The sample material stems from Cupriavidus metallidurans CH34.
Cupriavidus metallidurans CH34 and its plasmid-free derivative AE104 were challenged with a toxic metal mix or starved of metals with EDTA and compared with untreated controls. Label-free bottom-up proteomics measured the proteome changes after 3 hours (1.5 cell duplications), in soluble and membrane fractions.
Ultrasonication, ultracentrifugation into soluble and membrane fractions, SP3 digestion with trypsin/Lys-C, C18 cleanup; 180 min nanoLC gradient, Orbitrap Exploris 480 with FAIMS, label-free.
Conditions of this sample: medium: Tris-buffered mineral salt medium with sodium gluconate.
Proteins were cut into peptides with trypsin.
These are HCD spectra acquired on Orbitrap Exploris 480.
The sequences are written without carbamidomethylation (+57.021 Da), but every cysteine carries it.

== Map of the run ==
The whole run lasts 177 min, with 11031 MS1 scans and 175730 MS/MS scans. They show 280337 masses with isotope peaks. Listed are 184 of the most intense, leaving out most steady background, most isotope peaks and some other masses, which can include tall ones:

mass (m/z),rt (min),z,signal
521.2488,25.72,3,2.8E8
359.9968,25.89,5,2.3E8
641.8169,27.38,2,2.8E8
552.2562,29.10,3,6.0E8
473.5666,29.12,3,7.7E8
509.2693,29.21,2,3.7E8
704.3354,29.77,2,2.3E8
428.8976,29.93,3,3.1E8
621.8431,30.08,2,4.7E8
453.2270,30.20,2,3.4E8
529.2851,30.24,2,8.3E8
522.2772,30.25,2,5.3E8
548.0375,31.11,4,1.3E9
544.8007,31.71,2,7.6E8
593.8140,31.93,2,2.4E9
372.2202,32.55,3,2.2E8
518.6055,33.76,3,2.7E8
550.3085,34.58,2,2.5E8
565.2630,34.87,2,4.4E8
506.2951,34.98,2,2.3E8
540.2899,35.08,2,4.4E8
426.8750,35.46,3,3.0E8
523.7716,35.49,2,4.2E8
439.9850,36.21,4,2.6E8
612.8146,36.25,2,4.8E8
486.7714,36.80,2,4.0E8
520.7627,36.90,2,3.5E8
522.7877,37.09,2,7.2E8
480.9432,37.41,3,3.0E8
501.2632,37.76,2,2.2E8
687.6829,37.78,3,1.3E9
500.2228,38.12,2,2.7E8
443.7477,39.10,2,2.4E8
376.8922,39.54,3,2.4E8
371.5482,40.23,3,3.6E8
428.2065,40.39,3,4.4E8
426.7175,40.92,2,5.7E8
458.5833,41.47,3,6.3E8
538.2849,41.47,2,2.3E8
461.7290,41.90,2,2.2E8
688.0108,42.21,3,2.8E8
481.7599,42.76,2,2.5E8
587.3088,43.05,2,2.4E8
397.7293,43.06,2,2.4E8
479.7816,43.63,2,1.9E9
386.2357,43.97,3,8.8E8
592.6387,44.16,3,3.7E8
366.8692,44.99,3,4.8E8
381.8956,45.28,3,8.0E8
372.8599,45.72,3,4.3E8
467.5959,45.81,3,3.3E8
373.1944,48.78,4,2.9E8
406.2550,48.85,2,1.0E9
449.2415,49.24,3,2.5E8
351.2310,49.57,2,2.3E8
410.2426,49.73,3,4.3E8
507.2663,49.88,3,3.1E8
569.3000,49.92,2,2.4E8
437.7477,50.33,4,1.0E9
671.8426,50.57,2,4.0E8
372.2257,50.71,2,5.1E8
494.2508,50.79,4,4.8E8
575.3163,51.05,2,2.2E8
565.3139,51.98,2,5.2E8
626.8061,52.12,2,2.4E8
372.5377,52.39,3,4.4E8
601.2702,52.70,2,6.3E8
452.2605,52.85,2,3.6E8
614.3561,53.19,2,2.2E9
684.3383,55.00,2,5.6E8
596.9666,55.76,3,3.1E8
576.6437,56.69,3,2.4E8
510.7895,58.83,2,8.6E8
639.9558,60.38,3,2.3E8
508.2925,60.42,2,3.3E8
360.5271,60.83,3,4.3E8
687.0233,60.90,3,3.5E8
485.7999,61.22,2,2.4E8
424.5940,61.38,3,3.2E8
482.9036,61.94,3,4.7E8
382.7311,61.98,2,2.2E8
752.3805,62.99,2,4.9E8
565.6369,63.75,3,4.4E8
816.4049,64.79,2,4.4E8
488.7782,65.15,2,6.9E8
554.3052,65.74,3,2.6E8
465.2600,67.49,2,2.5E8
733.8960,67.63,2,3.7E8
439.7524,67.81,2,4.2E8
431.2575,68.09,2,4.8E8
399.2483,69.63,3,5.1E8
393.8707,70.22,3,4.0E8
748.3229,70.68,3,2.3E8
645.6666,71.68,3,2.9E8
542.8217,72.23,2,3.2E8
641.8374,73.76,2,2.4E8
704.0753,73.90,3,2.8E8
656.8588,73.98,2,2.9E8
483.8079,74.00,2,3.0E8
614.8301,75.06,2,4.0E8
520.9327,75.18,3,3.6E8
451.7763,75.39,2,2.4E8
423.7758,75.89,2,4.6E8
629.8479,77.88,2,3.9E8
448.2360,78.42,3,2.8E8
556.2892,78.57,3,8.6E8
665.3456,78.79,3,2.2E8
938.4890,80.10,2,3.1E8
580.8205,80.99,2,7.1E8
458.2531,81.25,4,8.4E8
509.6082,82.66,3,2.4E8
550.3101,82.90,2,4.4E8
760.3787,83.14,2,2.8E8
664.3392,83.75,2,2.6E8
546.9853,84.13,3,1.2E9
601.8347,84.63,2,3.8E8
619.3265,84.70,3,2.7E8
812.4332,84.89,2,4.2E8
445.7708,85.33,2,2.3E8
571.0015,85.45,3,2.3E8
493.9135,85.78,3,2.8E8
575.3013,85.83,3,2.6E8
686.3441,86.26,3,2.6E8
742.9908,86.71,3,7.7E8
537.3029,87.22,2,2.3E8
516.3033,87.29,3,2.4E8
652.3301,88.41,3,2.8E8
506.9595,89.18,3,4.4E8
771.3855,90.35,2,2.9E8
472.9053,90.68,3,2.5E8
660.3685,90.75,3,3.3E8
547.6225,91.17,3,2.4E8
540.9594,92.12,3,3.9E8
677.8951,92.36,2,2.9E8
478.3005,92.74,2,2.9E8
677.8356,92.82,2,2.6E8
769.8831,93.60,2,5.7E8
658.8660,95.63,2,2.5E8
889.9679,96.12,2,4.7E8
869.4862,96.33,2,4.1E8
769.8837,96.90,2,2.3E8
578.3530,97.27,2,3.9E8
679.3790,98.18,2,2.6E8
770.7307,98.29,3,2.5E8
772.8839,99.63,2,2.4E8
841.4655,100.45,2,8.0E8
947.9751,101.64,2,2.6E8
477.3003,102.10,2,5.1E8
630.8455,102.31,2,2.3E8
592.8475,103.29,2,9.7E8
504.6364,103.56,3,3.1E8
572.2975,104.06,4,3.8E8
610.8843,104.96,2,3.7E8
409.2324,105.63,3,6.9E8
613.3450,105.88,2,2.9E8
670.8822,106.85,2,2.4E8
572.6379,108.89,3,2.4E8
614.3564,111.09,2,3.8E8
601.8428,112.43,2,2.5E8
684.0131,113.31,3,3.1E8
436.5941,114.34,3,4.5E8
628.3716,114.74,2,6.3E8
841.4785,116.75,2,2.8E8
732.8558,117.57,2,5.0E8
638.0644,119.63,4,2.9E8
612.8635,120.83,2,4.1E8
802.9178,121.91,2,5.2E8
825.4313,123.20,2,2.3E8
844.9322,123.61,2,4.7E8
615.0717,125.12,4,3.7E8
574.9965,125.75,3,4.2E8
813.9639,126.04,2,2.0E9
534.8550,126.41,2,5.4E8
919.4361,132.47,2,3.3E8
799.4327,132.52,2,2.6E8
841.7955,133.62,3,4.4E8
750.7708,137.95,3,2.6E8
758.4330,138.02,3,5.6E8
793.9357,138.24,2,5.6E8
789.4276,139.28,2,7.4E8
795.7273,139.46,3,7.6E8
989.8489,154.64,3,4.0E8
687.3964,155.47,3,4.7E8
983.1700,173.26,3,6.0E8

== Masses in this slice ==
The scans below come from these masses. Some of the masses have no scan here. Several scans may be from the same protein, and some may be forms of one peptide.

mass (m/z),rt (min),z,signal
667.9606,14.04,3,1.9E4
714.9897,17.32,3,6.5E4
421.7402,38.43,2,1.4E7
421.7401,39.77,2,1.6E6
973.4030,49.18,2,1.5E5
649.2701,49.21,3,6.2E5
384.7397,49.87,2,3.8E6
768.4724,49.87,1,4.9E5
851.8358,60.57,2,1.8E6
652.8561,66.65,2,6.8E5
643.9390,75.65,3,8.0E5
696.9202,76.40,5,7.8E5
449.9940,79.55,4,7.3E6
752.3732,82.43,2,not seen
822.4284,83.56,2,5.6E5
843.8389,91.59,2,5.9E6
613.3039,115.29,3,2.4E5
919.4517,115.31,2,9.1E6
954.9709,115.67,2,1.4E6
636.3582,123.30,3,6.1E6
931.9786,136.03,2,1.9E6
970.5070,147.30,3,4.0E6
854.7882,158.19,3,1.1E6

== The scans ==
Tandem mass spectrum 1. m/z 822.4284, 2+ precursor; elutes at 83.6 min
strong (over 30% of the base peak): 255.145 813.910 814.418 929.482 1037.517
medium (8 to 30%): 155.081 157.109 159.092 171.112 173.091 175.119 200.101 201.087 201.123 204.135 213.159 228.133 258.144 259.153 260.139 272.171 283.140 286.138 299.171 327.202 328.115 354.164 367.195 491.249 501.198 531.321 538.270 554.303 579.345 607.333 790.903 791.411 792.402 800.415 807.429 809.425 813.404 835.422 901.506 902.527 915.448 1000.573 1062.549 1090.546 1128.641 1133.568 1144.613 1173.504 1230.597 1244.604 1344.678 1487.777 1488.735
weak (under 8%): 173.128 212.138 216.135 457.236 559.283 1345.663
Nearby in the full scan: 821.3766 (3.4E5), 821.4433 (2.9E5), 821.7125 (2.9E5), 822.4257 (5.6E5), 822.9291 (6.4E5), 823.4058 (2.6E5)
Labelled peaks:
- y1 +R, 175.12
- y2 +P, 272.17
- y5 +PGQ, 554.30
- y8 +PGT, 809.43
- y10 +PM, 1037.52
- b5, 607.33
- b7 +PM, 835.42
- b10 +PGT, 1090.55
- y1-18, 157.11
- y2-17, 255.15
- y8-18, 791.41
- y8-17, 792.40
- b8-17, 915.45
- a7, 807.43
- a10, 1062.55
- precursor-17^2, 813.91
- internal PGQ, 283.14
- precursor-17^2 M+1, 814.42
Match: RFFGVPMPGTPGQPR - fairly high, 90%
Protein: Probable periplasmic serine endoprotease DegP-like (mucD, Q1LKM7)

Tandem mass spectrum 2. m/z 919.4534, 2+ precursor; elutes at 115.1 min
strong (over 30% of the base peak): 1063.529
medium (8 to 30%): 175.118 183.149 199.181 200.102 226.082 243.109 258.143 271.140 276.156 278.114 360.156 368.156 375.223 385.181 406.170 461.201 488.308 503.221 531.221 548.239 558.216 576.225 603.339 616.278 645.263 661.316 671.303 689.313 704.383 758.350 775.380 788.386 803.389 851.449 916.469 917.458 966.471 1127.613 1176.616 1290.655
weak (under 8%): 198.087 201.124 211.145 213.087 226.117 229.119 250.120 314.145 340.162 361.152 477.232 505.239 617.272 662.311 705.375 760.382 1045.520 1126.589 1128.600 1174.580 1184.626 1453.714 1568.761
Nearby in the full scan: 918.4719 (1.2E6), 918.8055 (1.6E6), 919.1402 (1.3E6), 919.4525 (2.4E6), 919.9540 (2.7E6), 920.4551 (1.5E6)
Labelled peaks:
- y2 +EK, 276.16
- y3 +V, 375.22
- y4 +L, 488.31
- y5 +D, 603.34
- y6 +T, 704.38
- y7 +F, 851.45
- y8 +D, 966.47
- y9 +P, 1063.53
- y10 +L, 1176.62
- y11 +N, 1290.66
- y12 +Y, 1453.71
- b3 +AAQ, 271.14
- b4 +N, 385.18
- b5 +Y, 548.24
- b7 +NL, 775.38
- y2-18, 258.14
- y9-18, 1045.52
- b4-17, 368.16
- b5-17, 531.22
- b6-17, 645.26
- b7-17, 758.35
- internal LP-28, 183.15
- internal AQ, 200.10
- internal DL-28, 201.12
- internal LP, 211.15
- internal PD, 213.09
- internal DL, 229.12
- internal QN, 243.11
- internal NY-28, 250.12
- internal NY, 278.11
- internal AQN, 314.15
- internal PDF, 360.16
- internal QNY, 406.17
- internal PDFT, 461.20
- internal FTDL, 477.23
- internal NYNL, 505.24
- internal PDFTD, 576.23
- internal PDFTDL, 689.31
Match: AAQNYNLPDFTDLVEK - high, 99%
Protein: Probable periplasmic serine endoprotease DegP-like (mucD, Q1LKM7)

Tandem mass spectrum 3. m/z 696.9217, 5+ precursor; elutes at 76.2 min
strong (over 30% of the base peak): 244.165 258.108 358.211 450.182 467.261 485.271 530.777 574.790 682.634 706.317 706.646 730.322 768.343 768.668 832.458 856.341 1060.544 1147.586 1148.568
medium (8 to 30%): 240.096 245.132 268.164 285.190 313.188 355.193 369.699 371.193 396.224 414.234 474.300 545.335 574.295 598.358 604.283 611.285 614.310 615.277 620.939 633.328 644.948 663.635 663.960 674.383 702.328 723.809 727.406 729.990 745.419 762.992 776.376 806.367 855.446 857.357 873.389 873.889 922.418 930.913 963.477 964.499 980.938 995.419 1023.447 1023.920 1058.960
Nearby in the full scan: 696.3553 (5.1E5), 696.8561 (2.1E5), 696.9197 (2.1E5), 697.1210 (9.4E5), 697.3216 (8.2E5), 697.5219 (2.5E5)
Labelled peaks: no ion series assigned
Match: no reliable match

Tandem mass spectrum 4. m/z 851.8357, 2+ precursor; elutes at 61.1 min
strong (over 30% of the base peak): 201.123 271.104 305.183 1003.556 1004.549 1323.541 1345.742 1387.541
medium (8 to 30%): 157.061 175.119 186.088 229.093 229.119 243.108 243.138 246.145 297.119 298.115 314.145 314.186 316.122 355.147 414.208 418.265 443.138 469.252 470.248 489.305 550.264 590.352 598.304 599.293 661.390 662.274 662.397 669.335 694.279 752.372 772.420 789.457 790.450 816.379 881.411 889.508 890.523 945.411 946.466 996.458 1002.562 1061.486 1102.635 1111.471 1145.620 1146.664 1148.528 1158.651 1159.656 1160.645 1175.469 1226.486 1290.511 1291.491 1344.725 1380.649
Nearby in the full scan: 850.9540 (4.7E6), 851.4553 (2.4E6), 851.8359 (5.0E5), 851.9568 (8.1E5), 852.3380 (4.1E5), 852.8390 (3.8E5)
Labelled peaks:
- y1 +R, 175.12
- y3 +FF, 469.25
- y4 +E, 598.30
- y5 +A, 669.34
- y6 +M(ox), 816.38
- y7 +E, 945.41
- y9 +DD, 1175.47
- y10 +D, 1290.51
- y11 +P, 1387.54
- y11^2, 694.28
- b3 +GGN, 229.09
- b4 +S, 316.12
- y6-64, 752.37
- y7-64, 881.41
- y9-64, 1111.47
- y11-64, 1323.54
- y11-64^2, 662.27
- b4-18, 298.12
Match: GGNSPDDDEM(ox)AEFFR - high, 99%
Protein: Probable periplasmic serine endoprotease DegP-like (mucD, Q1LKM7)

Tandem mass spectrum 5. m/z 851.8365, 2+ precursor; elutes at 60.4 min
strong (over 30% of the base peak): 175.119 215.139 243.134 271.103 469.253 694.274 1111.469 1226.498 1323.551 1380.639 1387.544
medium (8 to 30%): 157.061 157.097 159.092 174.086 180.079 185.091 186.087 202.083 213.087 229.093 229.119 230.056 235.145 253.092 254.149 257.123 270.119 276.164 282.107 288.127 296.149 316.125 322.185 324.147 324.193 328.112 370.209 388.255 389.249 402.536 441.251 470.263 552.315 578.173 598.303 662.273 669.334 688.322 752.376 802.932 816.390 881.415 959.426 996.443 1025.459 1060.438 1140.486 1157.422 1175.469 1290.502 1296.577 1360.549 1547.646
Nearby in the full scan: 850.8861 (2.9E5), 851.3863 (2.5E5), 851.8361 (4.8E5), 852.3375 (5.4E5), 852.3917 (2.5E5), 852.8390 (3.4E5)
The same precursor as scan 4. Recurring here: that scan's y1, y3, y4, y5, y9, y10, y11 and y11^2.
Labelled peaks:
- y1 +R, 175.12
- y2 +F, 322.19
- y3 +F, 469.25
- y4 +E, 598.30
- y5 +A, 669.33
- y8 +DEM(ox), 1060.44
- y9 +D, 1175.47
- y10 +D, 1290.50
- y11 +P, 1387.54
- y11^2, 694.27
- b3 +GGN, 229.09
- b4 +S, 316.13
- y6-64, 752.38
- y7-64, 881.42
- y8-64, 996.44
- y9-64, 1111.47
- y10-64, 1226.50
- y11-64, 1323.55
- y11-64^2, 662.27
- internal PDD, 328.11
Match: GGNSPDDDEM(ox)AEFFR - high, 99%
Protein: Probable periplasmic serine endoprotease DegP-like (mucD, Q1LKM7)

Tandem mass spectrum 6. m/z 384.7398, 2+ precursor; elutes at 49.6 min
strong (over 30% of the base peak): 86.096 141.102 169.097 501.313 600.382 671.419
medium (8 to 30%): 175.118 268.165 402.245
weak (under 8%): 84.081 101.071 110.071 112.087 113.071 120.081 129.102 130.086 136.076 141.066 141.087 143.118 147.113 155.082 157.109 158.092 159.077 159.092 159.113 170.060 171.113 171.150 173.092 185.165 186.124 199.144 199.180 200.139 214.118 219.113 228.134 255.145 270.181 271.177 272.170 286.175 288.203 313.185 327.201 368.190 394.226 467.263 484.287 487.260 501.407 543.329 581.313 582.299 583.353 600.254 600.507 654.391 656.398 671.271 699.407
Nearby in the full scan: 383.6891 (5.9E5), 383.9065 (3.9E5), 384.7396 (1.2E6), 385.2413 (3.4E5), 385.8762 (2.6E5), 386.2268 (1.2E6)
Labelled peaks:
- y1 +R, 175.12
- y2 +I, 288.20
- y3 +N, 402.25
- y4 +V, 501.31
- y5 +V, 600.38
- y6 +A, 671.42
- b2 +PA, 169.10
- b3 +V, 268.17
- y1-18, 157.11
- y1-17, 158.09
- y2-17, 271.18
- y4-17, 484.29
- y5-17, 583.35
- y6-17, 654.39
- a2, 141.10
- internal AV-28, 143.12
- internal AV, 171.11
- internal VV-28, 171.15
- internal VN-28, 186.12
- internal VV, 199.14
- internal NI-28, 200.14
- internal VN, 214.12
- internal NI, 228.13
- internal AVV, 270.18
- internal VVN, 313.19
- internal VNI, 327.20
- immonium L/I, 86.10
- immonium R-17, 112.09
Match: PAVVNIR - high, 99%
Protein: Probable periplasmic serine endoprotease DegP-like (mucD, Q1LKM7)

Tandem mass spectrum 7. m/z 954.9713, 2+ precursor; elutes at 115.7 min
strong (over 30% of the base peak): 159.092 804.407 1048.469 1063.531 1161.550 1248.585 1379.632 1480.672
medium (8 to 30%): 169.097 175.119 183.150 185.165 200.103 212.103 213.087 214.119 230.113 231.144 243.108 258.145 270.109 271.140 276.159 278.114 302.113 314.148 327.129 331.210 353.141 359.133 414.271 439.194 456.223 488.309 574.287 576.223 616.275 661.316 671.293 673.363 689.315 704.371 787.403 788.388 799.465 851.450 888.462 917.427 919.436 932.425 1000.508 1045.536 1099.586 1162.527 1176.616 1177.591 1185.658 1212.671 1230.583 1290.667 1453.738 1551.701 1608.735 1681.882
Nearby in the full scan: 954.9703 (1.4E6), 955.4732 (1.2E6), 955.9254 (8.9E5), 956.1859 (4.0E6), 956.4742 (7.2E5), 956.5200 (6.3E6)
Relative to scan 2, this peptide measures about 71.04 Da heavier. Recurring here: that scan's y2, y4, y6, y7, y9, y10, y11 and y12. Moved by the same mass: that scan's b4 to 456.22 (b5 here).
Labelled peaks:
- y2 +EK, 276.16
- y4 +LV, 488.31
- y6 +TD, 704.37
- y7 +F, 851.45
- y9 +PD, 1063.53
- y10 +L, 1176.62
- y11 +N, 1290.67
- y12 +Y, 1453.74
- y16^2, 919.44
- b3 +AAA, 214.12
- b5 +QN, 456.22
- y2-18, 258.15
- y9-18, 1045.54
- b5-17, 439.19
- internal AAQ, 271.14
- internal AQN, 314.15
- internal PDFTDL, 689.32
Match: AAAQNYNLPDFTDLVEK - high, 99%
Protein: Probable periplasmic serine endoprotease DegP-like (mucD, Q1LKM7)

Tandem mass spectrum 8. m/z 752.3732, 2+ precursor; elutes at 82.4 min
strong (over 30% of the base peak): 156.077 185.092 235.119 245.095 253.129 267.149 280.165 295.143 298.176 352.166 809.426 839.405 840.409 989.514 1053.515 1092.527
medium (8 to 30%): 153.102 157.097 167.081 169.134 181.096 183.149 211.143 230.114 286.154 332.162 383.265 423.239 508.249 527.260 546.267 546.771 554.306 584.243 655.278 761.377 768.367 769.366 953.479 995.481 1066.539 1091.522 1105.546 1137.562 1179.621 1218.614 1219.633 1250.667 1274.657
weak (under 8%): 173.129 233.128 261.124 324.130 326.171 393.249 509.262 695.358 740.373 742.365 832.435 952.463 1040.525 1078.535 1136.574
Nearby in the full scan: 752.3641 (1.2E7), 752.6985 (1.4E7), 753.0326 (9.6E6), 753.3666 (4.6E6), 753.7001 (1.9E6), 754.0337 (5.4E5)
Labelled peaks:
- y5, 554.31
- y8 +PGT, 809.43
- y10 +PM(ox), 1053.52
- y10^2, 527.26
- b2 +FF, 295.14
- b3 +G, 352.17
- y10-64, 989.51
- b11-64, 1040.53
- a2, 267.15
Match: FFGVPM(ox)PGTPGQPR - fairly high, 90%
Protein: Probable periplasmic serine endoprotease DegP-like (mucD, Q1LKM7)

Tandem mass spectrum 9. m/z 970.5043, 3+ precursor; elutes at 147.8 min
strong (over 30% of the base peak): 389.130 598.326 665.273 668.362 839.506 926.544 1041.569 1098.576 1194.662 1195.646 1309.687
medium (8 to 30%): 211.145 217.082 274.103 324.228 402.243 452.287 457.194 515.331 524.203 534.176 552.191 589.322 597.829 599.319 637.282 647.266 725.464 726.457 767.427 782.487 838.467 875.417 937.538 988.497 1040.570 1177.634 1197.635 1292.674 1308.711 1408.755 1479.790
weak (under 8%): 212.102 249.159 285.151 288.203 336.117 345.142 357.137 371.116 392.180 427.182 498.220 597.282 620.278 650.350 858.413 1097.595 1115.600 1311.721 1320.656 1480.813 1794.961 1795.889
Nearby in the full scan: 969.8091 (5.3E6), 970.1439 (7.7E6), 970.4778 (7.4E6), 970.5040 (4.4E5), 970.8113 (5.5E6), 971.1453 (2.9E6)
Labelled peaks:
- y2 +LR, 288.20
- y3 +N, 402.24
- y4 +I, 515.33
- y6 +PL, 725.46
- y7 +G, 782.49
- y8 +G, 839.51
- y9 +S, 926.54
- y10 +N, 1040.57
- y11 +G, 1097.60
- y12 +P, 1194.66
- y12^2, 597.83
- y13 +N, 1308.71
- b2 +DT, 217.08
- b3 +G, 274.10
- b4 +D, 389.13
- b5 +Y, 552.19
- b6 +L, 665.27
- b8 +PL, 875.42
- b9 +I, 988.50
- y12-17, 1177.63
- y12-17^2, 589.32
- y25-18^2, 1309.69
- b4-18, 371.12
- b5-18, 534.18
- b6-18, 647.27
- b17-17, 1795.89
- a6, 637.28
- internal LP, 211.15
- internal NP, 212.10
- internal LPL, 324.23
- internal GDY, 336.12
- internal QTD, 345.14
- internal DYL, 392.18
- internal PLIQ, 452.29
- internal PLIQTD, 668.36
Match: DTGDYLPLIQTDVAVNPGNSGGPLINLR - high, 99%
Protein: Probable periplasmic serine endoprotease DegP-like (mucD, Q1LKM7)

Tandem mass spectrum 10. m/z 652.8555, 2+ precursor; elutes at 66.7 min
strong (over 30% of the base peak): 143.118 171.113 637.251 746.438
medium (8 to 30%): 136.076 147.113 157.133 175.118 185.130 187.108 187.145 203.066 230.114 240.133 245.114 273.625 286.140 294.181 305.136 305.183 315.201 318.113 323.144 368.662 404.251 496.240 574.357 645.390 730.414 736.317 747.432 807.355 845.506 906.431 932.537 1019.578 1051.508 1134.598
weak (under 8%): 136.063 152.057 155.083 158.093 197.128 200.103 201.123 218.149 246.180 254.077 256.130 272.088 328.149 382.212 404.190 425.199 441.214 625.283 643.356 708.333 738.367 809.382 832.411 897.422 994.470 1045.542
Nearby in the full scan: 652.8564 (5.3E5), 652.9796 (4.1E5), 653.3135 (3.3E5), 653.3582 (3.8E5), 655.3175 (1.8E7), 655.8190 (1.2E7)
Labelled peaks:
- y1 +K, 147.11
- y2 +A, 218.15
- y3 +S, 305.18
- y4 +V, 404.25
- y6 +GI, 574.36
- y7 +A, 645.39
- y8 +T, 746.44
- y9 +V, 845.51
- y10 +S, 932.54
- y11 +S, 1019.58
- y12 +D, 1134.60
- b2 +GL, 171.11
- b3 +D, 286.14
- y2-17, 201.12
- a2, 143.12
- internal SV, 187.11
- internal DS, 203.07
- internal TAG, 230.11
Match: GLDSSVTAGIVSAK - high, 99%
Protein: Probable periplasmic serine endoprotease DegP-like (mucD, Q1LKM7)

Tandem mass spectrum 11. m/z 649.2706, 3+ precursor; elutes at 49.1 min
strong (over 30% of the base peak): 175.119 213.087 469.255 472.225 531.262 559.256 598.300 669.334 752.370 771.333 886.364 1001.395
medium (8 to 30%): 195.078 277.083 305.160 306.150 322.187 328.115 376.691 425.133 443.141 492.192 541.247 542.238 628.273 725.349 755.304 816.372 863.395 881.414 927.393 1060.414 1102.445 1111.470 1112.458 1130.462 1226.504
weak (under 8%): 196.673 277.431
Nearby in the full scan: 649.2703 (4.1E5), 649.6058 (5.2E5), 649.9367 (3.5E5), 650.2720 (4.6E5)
Against scan 5, the neutral mass is about 243.13 Da heavier. Recurring here: that scan's y1, y2, y3, y4 and y5. Moved by the same mass: that scan's b3 to 472.23 (b5 here), b4 to 559.26 (b6 here).
Labelled peaks:
- y1 +R, 175.12
- y2 +F, 322.19
- y3 +F, 469.26
- y4 +E, 598.30
- y5 +A, 669.33
- y6 +M(ox), 816.37
- b5, 472.23
- b6 +S, 559.26
- b8 +PD, 771.33
- b9 +D, 886.36
- b10 +D, 1001.40
- y2-17, 305.16
- y6-64, 752.37
- y7-64, 881.41
- y7-18, 927.39
- y9-64, 1111.47
- b6-18, 541.25
- b6-17, 542.24
- b10-18^2, 492.19
- a6, 531.26
- internal PD, 213.09
- internal EM(ox), 277.08
- internal PDD, 328.12
- internal PDDD, 443.14
Match: SRGGNSPDDDEM(ox)AEFFR - high, 99%
Protein: Probable periplasmic serine endoprotease DegP-like (mucD, Q1LKM7)

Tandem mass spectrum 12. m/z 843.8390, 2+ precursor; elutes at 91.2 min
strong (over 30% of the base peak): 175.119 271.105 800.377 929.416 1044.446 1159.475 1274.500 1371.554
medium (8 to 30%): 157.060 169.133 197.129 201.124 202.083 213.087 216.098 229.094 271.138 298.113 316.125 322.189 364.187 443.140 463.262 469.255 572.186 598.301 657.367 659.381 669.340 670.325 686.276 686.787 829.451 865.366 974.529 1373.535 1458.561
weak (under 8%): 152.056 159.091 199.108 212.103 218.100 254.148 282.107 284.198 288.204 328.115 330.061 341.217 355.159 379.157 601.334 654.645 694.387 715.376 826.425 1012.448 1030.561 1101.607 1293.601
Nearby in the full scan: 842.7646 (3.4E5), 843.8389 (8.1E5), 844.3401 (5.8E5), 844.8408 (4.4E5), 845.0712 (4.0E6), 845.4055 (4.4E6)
Relative to scan 4, this peptide measures about 15.99 Da lighter. Shared peaks include that scan's b3, b4, y1, y3, y4 and y5. Moved by the same mass: that scan's y6 to 800.38, y7 to 929.42, y9 to 1159.48, y10 to 1274.50, y11 to 1371.55.
Labelled peaks:
- y1 +R, 175.12
- y2 +F, 322.19
- y3 +F, 469.26
- y4 +E, 598.30
- y5 +A, 669.34
- y6 +M, 800.38
- y7 +E, 929.42
- y8 +D, 1044.45
- y9 +D, 1159.48
- y10 +D, 1274.50
- y11 +P, 1371.55
- y11^2, 686.28
- b3 +GGN, 229.09
- b4 +S, 316.13
- b4-18, 298.11
- internal NS, 202.08
- internal PD, 213.09
- internal PDD, 328.12
- internal PDDD, 443.14
- internal PDDDE, 572.19
Match: GGNSPDDDEMAEFFR - high, 99%
Protein: Probable periplasmic serine endoprotease DegP-like (mucD, Q1LKM7)

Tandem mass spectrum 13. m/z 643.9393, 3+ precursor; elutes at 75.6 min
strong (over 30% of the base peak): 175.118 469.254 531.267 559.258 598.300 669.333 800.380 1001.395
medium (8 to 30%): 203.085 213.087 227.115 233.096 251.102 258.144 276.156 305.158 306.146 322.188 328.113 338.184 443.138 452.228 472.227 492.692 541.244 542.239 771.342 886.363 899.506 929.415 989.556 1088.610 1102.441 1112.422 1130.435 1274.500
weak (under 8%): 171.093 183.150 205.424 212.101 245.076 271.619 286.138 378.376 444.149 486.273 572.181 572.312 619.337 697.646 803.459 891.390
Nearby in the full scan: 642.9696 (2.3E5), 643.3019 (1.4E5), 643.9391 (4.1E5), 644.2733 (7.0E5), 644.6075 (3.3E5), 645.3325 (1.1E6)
Against scan 11, the neutral mass is about 15.99 Da lighter. Recurring here: scan 11's b8, b9, b10, y1, y2, y3, y4 and y5. Shifted by that mass: that scan's y6 to 800.38.
Labelled peaks:
- y1 +R, 175.12
- y2 +F, 322.19
- y3 +F, 469.25
- y4 +E, 598.30
- y5 +A, 669.33
- y6 +M, 800.38
- y7 +E, 929.42
- y10 +DDD, 1274.50
- b5, 472.23
- b6 +S, 559.26
- b8 +PD, 771.34
- b9 +D, 886.36
- b10 +D, 1001.40
- b11 +E, 1130.44
- y2-17, 305.16
- y3-17, 452.23
- b2-17, 227.12
- b6-18, 541.24
- b6-17, 542.24
- b6-17^2, 271.62
- b10-17^2, 492.69
- b11-18, 1112.42
- a6, 531.27
- a11, 1102.44
- internal MA, 203.09
- internal PD, 213.09
- internal DE, 245.08
- internal PDD, 328.11
- internal PDDD, 443.14
- internal PDDDE, 572.18
Match: SRGGNSPDDDEMAEFFR - high, 99%
Protein: Probable periplasmic serine endoprotease DegP-like (mucD, Q1LKM7)

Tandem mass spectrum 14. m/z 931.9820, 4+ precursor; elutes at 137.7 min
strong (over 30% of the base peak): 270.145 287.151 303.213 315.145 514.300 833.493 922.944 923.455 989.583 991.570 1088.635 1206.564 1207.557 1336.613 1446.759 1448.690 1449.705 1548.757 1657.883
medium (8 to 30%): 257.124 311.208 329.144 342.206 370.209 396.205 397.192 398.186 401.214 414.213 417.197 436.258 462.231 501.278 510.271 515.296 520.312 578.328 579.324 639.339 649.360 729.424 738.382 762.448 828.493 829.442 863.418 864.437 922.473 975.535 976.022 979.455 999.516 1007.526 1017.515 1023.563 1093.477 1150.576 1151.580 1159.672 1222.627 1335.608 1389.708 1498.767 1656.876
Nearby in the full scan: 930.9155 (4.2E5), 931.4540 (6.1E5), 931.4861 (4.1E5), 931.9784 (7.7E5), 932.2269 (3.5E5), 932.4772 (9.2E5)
Labelled peaks:
- y2 +KR, 303.21
- y4 +PD, 515.30
- y6 +TL, 729.42
- y7 +V, 828.49
- y8 +Y, 991.57
- y20^3, 738.38
- y25^2, 1389.71
- b28^2, 1448.69
- b30^2 +VT, 1548.76
- y3-17, 401.21
Match: GVGSGFIISQDGYVMTNAHVVAEADTIYVTLPDKR selected as M+1 - low, 45%; GVGSGFIISQDGYVMTN(deam)AHVVAEADTIYVTLPDKR - very low, 10%; something else - low, 45%
The extra dalton could be deamidation or an isotope peak.
Protein: Probable periplasmic serine endoprotease DegP-like (mucD, Q1LKM7), if the peptide is right

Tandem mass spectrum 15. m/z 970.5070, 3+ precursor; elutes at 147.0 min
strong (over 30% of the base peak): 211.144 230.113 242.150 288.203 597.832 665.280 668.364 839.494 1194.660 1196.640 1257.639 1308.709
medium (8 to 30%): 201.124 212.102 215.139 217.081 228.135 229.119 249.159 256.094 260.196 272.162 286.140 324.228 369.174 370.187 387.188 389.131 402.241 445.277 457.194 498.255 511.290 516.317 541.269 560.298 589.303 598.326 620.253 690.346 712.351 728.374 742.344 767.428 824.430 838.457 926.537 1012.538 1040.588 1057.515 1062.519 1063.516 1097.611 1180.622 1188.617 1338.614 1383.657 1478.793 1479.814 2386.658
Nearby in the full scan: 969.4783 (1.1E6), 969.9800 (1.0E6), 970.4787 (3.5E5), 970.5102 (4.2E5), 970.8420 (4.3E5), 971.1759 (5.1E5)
Same precursor as scan 9. Recurring here: that scan's y3, y8, y9, y10, y11, y12, y12^2 and y13.
Labelled peaks:
- y2 +LR, 288.20
- y3 +N, 402.24
- y8, 839.49
- y9 +S, 926.54
- y10 +N, 1040.59
- y11 +G, 1097.61
- y12 +P, 1194.66
- y12^2, 597.83
- y13 +N, 1308.71
- y15 +AV, 1478.79
- b2 +DT, 217.08
- b4 +GD, 389.13
- b6 +YL, 665.28
- y17-17^2, 838.46
- b3-18, 256.09
- internal GGP, 212.10
- internal DVA, 286.14
- internal LPL, 324.23
- internal TDVA, 387.19
- internal PLIQTD, 668.36
Match: DTGDYLPLIQTDVAVNPGNSGGPLINLR - fairly high, 90%
Protein: Probable periplasmic serine endoprotease DegP-like (mucD, Q1LKM7)

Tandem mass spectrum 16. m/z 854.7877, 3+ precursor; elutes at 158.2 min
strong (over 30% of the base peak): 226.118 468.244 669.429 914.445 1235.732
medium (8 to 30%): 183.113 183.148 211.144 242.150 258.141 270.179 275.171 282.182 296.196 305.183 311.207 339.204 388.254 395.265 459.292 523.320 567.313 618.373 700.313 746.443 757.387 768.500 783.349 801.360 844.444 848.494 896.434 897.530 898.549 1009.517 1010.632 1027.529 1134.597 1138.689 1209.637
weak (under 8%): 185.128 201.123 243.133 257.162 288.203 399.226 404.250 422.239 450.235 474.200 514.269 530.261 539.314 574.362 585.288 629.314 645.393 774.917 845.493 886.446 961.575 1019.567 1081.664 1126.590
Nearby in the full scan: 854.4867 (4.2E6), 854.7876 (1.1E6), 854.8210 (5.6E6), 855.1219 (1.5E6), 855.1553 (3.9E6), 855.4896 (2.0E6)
Compared with scan 10, this peptide measures about 1257.64 Da heavier. Shared peaks include scan 10's y3, y4, y6, y7, y8, y11 and y12.
Labelled peaks:
- y3 +SAK, 305.18
- y4 +V, 404.25
- y6 +GI, 574.36
- y7 +A, 645.39
- y8 +T, 746.44
- y11 +SSV, 1019.57
- y12 +D, 1134.60
- y16^2, 774.92
- b4, 474.20
- b7 +VLA, 757.39
- y2-17, 201.12
Match: TGEWVLAIGSPFGLDSSVTAGIVSAK - fairly high, 90%
Protein: Probable periplasmic serine endoprotease DegP-like (mucD, Q1LKM7)
Another precursor seems to contribute: LGVEGEDTLLVTVPGALEVPLALQK [z=3] - b3 270.18, y2 275.17, y3 388.25, b4 399.23, y4 459.29, b6 585.29, y6 669.43, b7 700.31, y7 768.50, b8 801.36, b9 914.45, b10 1027.53, y10 1081.66, y11 1138.69, y12 1235.73

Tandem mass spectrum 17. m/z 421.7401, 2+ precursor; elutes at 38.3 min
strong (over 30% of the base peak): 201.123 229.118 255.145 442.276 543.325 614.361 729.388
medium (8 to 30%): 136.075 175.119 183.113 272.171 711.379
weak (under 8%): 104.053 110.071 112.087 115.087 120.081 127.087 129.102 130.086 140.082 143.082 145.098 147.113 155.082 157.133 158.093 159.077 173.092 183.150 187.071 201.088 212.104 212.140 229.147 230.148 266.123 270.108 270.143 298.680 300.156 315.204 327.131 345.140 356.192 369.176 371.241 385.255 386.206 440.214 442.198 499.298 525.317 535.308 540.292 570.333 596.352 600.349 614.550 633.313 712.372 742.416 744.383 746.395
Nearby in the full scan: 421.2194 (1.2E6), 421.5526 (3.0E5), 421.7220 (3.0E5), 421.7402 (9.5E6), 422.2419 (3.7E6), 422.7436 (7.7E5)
Labelled peaks:
- y1 +R, 175.12
- y2 +P, 272.17
- y3 +L, 385.26
- y4 +G, 442.28
- y5 +T, 543.33
- y6 +A, 614.36
- y7 +D, 729.39
- b2 +ID, 229.12
- b3 +A, 300.16
- y1-17, 158.09
- y2-17, 255.15
- y5-18, 525.32
- y6-18, 596.35
- y6-18^2, 298.68
- y7-18, 711.38
- y7-18^2, 356.19
- b5-18, 440.21
- a2, 201.12
- internal AT-28, 145.10
- internal AT-18, 155.08
- internal TG, 159.08
- internal AT, 173.09
- internal DA, 187.07
- internal DATG, 345.14
- immonium R-17, 112.09
Match: IDATGLPR - high, 99%
Protein: Probable periplasmic serine endoprotease DegP-like (mucD, Q1LKM7)

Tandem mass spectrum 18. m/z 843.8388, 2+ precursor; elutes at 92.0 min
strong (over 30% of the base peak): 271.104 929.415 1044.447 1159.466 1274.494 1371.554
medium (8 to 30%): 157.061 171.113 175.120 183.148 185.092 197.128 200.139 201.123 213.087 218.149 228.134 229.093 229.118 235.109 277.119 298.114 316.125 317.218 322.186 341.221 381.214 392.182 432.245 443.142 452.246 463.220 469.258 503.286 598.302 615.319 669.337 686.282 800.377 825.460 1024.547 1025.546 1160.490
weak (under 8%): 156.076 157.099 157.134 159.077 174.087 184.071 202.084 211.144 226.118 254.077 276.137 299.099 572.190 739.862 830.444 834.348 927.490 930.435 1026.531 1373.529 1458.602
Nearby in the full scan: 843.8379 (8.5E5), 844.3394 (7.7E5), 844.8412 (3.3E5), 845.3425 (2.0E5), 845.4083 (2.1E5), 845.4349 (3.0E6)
The same precursor as scan 12. Recurring here: that scan's y5, y6, y7, y8, y9, y10, y11 and y11^2.
Labelled peaks:
- y1 +R, 175.12
- y2 +F, 322.19
- y3 +F, 469.26
- y4 +E, 598.30
- y5 +A, 669.34
- y6 +M, 800.38
- y7 +E, 929.42
- y8 +D, 1044.45
- y9 +D, 1159.47
- y10 +D, 1274.49
- y11 +P, 1371.55
- y11^2, 686.28
- y12 +S, 1458.60
- b3 +GGN, 229.09
- b4 +S, 316.13
- b4-18, 298.11
- b4-17, 299.10
- internal SP-28, 157.10
- internal NS-28, 174.09
- internal NS-18, 184.07
- internal SP, 185.09
- internal NS, 202.08
- internal PD, 213.09
- internal EF, 277.12
- internal PDDD, 443.14
Match: GGNSPDDDEMAEFFR - high, 99%
Protein: Probable periplasmic serine endoprotease DegP-like (mucD, Q1LKM7)

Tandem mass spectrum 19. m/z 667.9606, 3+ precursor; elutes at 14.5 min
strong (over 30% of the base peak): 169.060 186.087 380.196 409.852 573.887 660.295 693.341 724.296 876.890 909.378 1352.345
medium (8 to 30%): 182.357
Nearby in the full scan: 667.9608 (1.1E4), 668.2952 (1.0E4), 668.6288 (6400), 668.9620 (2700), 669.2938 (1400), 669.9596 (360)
Labelled peaks:
- y6, 724.30
- y8 +GQ, 909.38
- b2 +GQ, 186.09
- b4 +PP, 380.20
- b7 +QGQ, 693.34
- y6-64, 660.30
- b2-17, 169.06
Match: GQPPQGQGQSQGQGEEM(ox)SR - fairly high, 90%
Protein: Probable periplasmic serine endoprotease DegP-like (mucD, Q1LKM7)

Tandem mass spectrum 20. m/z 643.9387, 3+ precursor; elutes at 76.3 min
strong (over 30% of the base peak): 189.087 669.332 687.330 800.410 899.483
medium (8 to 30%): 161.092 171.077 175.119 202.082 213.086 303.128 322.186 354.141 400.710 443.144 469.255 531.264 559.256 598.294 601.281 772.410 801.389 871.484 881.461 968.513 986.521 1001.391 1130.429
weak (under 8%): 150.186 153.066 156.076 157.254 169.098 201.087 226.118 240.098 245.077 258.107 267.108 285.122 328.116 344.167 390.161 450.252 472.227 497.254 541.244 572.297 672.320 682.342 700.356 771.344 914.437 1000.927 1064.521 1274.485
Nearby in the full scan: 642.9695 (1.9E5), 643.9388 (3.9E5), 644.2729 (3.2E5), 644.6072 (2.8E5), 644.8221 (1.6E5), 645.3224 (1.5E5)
Same precursor as scan 13. The peaks in common include that scan's b10, b11, y1, y2, y3, y4, y5 and y10.
Labelled peaks:
- y1 +R, 175.12
- y2 +F, 322.19
- y3 +F, 469.26
- y4 +E, 598.29
- y5 +A, 669.33
- y10, 1274.49
- b5, 472.23
- b6 +S, 559.26
- b8 +PD, 771.34
- b10 +DD, 1001.39
- b11 +E, 1130.43
- b6-18, 541.24
- a6, 531.26
- internal PDD, 328.12
Match: SRGGNSPDDDEMAEFFR - high, 99%
Protein: Probable periplasmic serine endoprotease DegP-like (mucD, Q1LKM7)

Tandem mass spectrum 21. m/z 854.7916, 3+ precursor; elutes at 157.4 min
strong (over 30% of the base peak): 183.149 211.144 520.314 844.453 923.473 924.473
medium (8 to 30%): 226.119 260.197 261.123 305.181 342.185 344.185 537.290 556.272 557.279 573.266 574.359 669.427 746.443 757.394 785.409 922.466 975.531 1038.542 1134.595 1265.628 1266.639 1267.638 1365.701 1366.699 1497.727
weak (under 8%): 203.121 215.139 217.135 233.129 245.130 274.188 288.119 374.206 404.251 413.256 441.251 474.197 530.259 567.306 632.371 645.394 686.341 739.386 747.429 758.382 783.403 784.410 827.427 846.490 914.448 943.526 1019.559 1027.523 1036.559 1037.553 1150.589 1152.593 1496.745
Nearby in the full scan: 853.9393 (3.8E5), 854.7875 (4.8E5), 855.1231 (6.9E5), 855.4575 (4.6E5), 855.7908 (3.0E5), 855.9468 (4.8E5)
Same precursor as scan 16. The peaks in common include scan 16's b7, y3, y4, y6, y7, y8, y11 and y12.
Labelled peaks:
- y3 +SAK, 305.18
- y4 +V, 404.25
- y6 +GI, 574.36
- y7 +A, 645.39
- y8 +T, 746.44
- y11 +SSV, 1019.56
- y12 +D, 1134.60
- b3 +TGE, 288.12
- b4 +W, 474.20
- b5 +V, 573.27
- b6 +L, 686.34
- b7 +A, 757.39
- y22-17^2, 1036.56
- b7-18, 739.39
Match: TGEWVLAIGSPFGLDSSVTAGIVSAK - fairly high, 90%
Protein: Probable periplasmic serine endoprotease DegP-like (mucD, Q1LKM7)

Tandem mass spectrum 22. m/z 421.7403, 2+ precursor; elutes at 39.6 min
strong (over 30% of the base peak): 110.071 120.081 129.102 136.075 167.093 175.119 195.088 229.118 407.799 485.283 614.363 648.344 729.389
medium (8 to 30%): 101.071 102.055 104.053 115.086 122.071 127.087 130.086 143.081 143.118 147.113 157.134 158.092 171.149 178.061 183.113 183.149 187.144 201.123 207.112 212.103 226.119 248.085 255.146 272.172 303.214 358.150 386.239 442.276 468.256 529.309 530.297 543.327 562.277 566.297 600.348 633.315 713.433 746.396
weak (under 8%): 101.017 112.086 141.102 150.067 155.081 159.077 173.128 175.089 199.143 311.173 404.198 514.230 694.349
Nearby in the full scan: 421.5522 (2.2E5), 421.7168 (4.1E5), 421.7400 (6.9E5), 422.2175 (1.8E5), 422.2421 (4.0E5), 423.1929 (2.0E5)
Same precursor as scan 17. The peaks in common include that scan's b2, y1, y2, y4, y5, y6 and y7.
Labelled peaks:
- y1 +R, 175.12
- y2 +P, 272.17
- y4 +GL, 442.28
- y5 +T, 543.33
- y6 +A, 614.36
- y7 +D, 729.39
- b2 +ID, 229.12
- y1-17, 158.09
- y2-17, 255.15
- a2, 201.12
- immonium R-17, 112.09
Match: IDATGLPR - high, 99%
Protein: Probable periplasmic serine endoprotease DegP-like (mucD, Q1LKM7)

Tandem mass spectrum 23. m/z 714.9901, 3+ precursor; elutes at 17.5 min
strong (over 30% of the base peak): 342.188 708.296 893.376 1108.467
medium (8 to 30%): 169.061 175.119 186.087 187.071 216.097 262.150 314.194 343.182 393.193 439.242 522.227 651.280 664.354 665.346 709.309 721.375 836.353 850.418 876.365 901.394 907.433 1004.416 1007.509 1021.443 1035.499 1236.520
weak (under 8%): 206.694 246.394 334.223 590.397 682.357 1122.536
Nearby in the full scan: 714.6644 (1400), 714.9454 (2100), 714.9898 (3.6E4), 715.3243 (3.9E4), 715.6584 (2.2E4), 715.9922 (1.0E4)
Labelled peaks:
- y1 +R, 175.12
- y2 +S, 262.15
- y3 +M, 393.19
- y4 +E, 522.23
- y5 +E, 651.28
- y6 +G, 708.30
- y7 +Q, 836.35
- y8 +G, 893.38
- y9 +Q, 1021.44
- y10 +S, 1108.47
- y11 +Q, 1236.52
- y17^2, 901.39
- b3 +RGQ, 342.19
- b4 +P, 439.24
- b6 +PQ, 664.35
- b7 +G, 721.38
- b8 +Q(deam), 850.42
- b9 +G, 907.43
- b10 +Q, 1035.50
- b11 +S, 1122.54
- y8-17, 876.37
- y9-17, 1004.42
- a3, 314.19
- a10, 1007.51
- precursor-17^3, 709.31
- internal GQ, 186.09
- internal GQ(deam), 187.07
- internal QS, 216.10
Match: RGQPPQGQ(deam)GQSQGQGEEMSR - high, 98%
Protein: Probable periplasmic serine endoprotease DegP-like (mucD, Q1LKM7)

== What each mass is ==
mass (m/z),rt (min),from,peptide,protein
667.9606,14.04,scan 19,GQPPQGQGQSQGQGEEM(ox)SR,mucD
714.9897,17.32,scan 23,RGQPPQGQ(deam)GQSQGQGEEMSR,mucD
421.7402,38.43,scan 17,IDATGLPR,mucD
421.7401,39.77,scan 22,IDATGLPR,mucD
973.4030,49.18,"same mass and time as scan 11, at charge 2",SRGGNSPDDDEM(ox)AEFFR,mucD
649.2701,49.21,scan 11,SRGGNSPDDDEM(ox)AEFFR,mucD
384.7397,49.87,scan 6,PAVVNIR,mucD
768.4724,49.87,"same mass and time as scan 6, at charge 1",PAVVNIR,mucD
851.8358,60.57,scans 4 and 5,GGNSPDDDEM(ox)AEFFR,mucD
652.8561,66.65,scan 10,GLDSSVTAGIVSAK,mucD
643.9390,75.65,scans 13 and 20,SRGGNSPDDDEMAEFFR,mucD
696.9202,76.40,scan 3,unlabelled,-
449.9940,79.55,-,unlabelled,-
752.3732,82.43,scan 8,FFGVPM(ox)PGTPGQPR,mucD
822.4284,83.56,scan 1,RFFGVPMPGTPGQPR,mucD
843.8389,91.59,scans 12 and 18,GGNSPDDDEMAEFFR,mucD
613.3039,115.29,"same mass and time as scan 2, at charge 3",AAQNYNLPDFTDLVEK,mucD
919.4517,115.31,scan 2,AAQNYNLPDFTDLVEK,mucD
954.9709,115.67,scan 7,AAAQNYNLPDFTDLVEK,mucD
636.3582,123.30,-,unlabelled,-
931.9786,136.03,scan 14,GVGSGFIISQDGYVMTNAHVVAEADTIYVTLPDKR selected as M+1 (only a guess),"mucD, if the peptide is right"
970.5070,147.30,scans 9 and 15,DTGDYLPLIQTDVAVNPGNSGGPLINLR,mucD
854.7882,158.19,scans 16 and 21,TGEWVLAIGSPFGLDSSVTAGIVSAK,mucD

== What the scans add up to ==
- Scans 1, 2, 4, 5, 6, 7, 8, 9, 10, 11, 12, 13, 15, 16, 17, 18, 19, 20, 21, 22 and 23: 13 peptides of Probable periplasmic serine endoprotease DegP-like (mucD, Q1LKM7). These scans cover residues 32-48, 51-57, 64-115, 170-177, 188-213 and 216-243 of its 501 residues. Scan 14 may belong here too.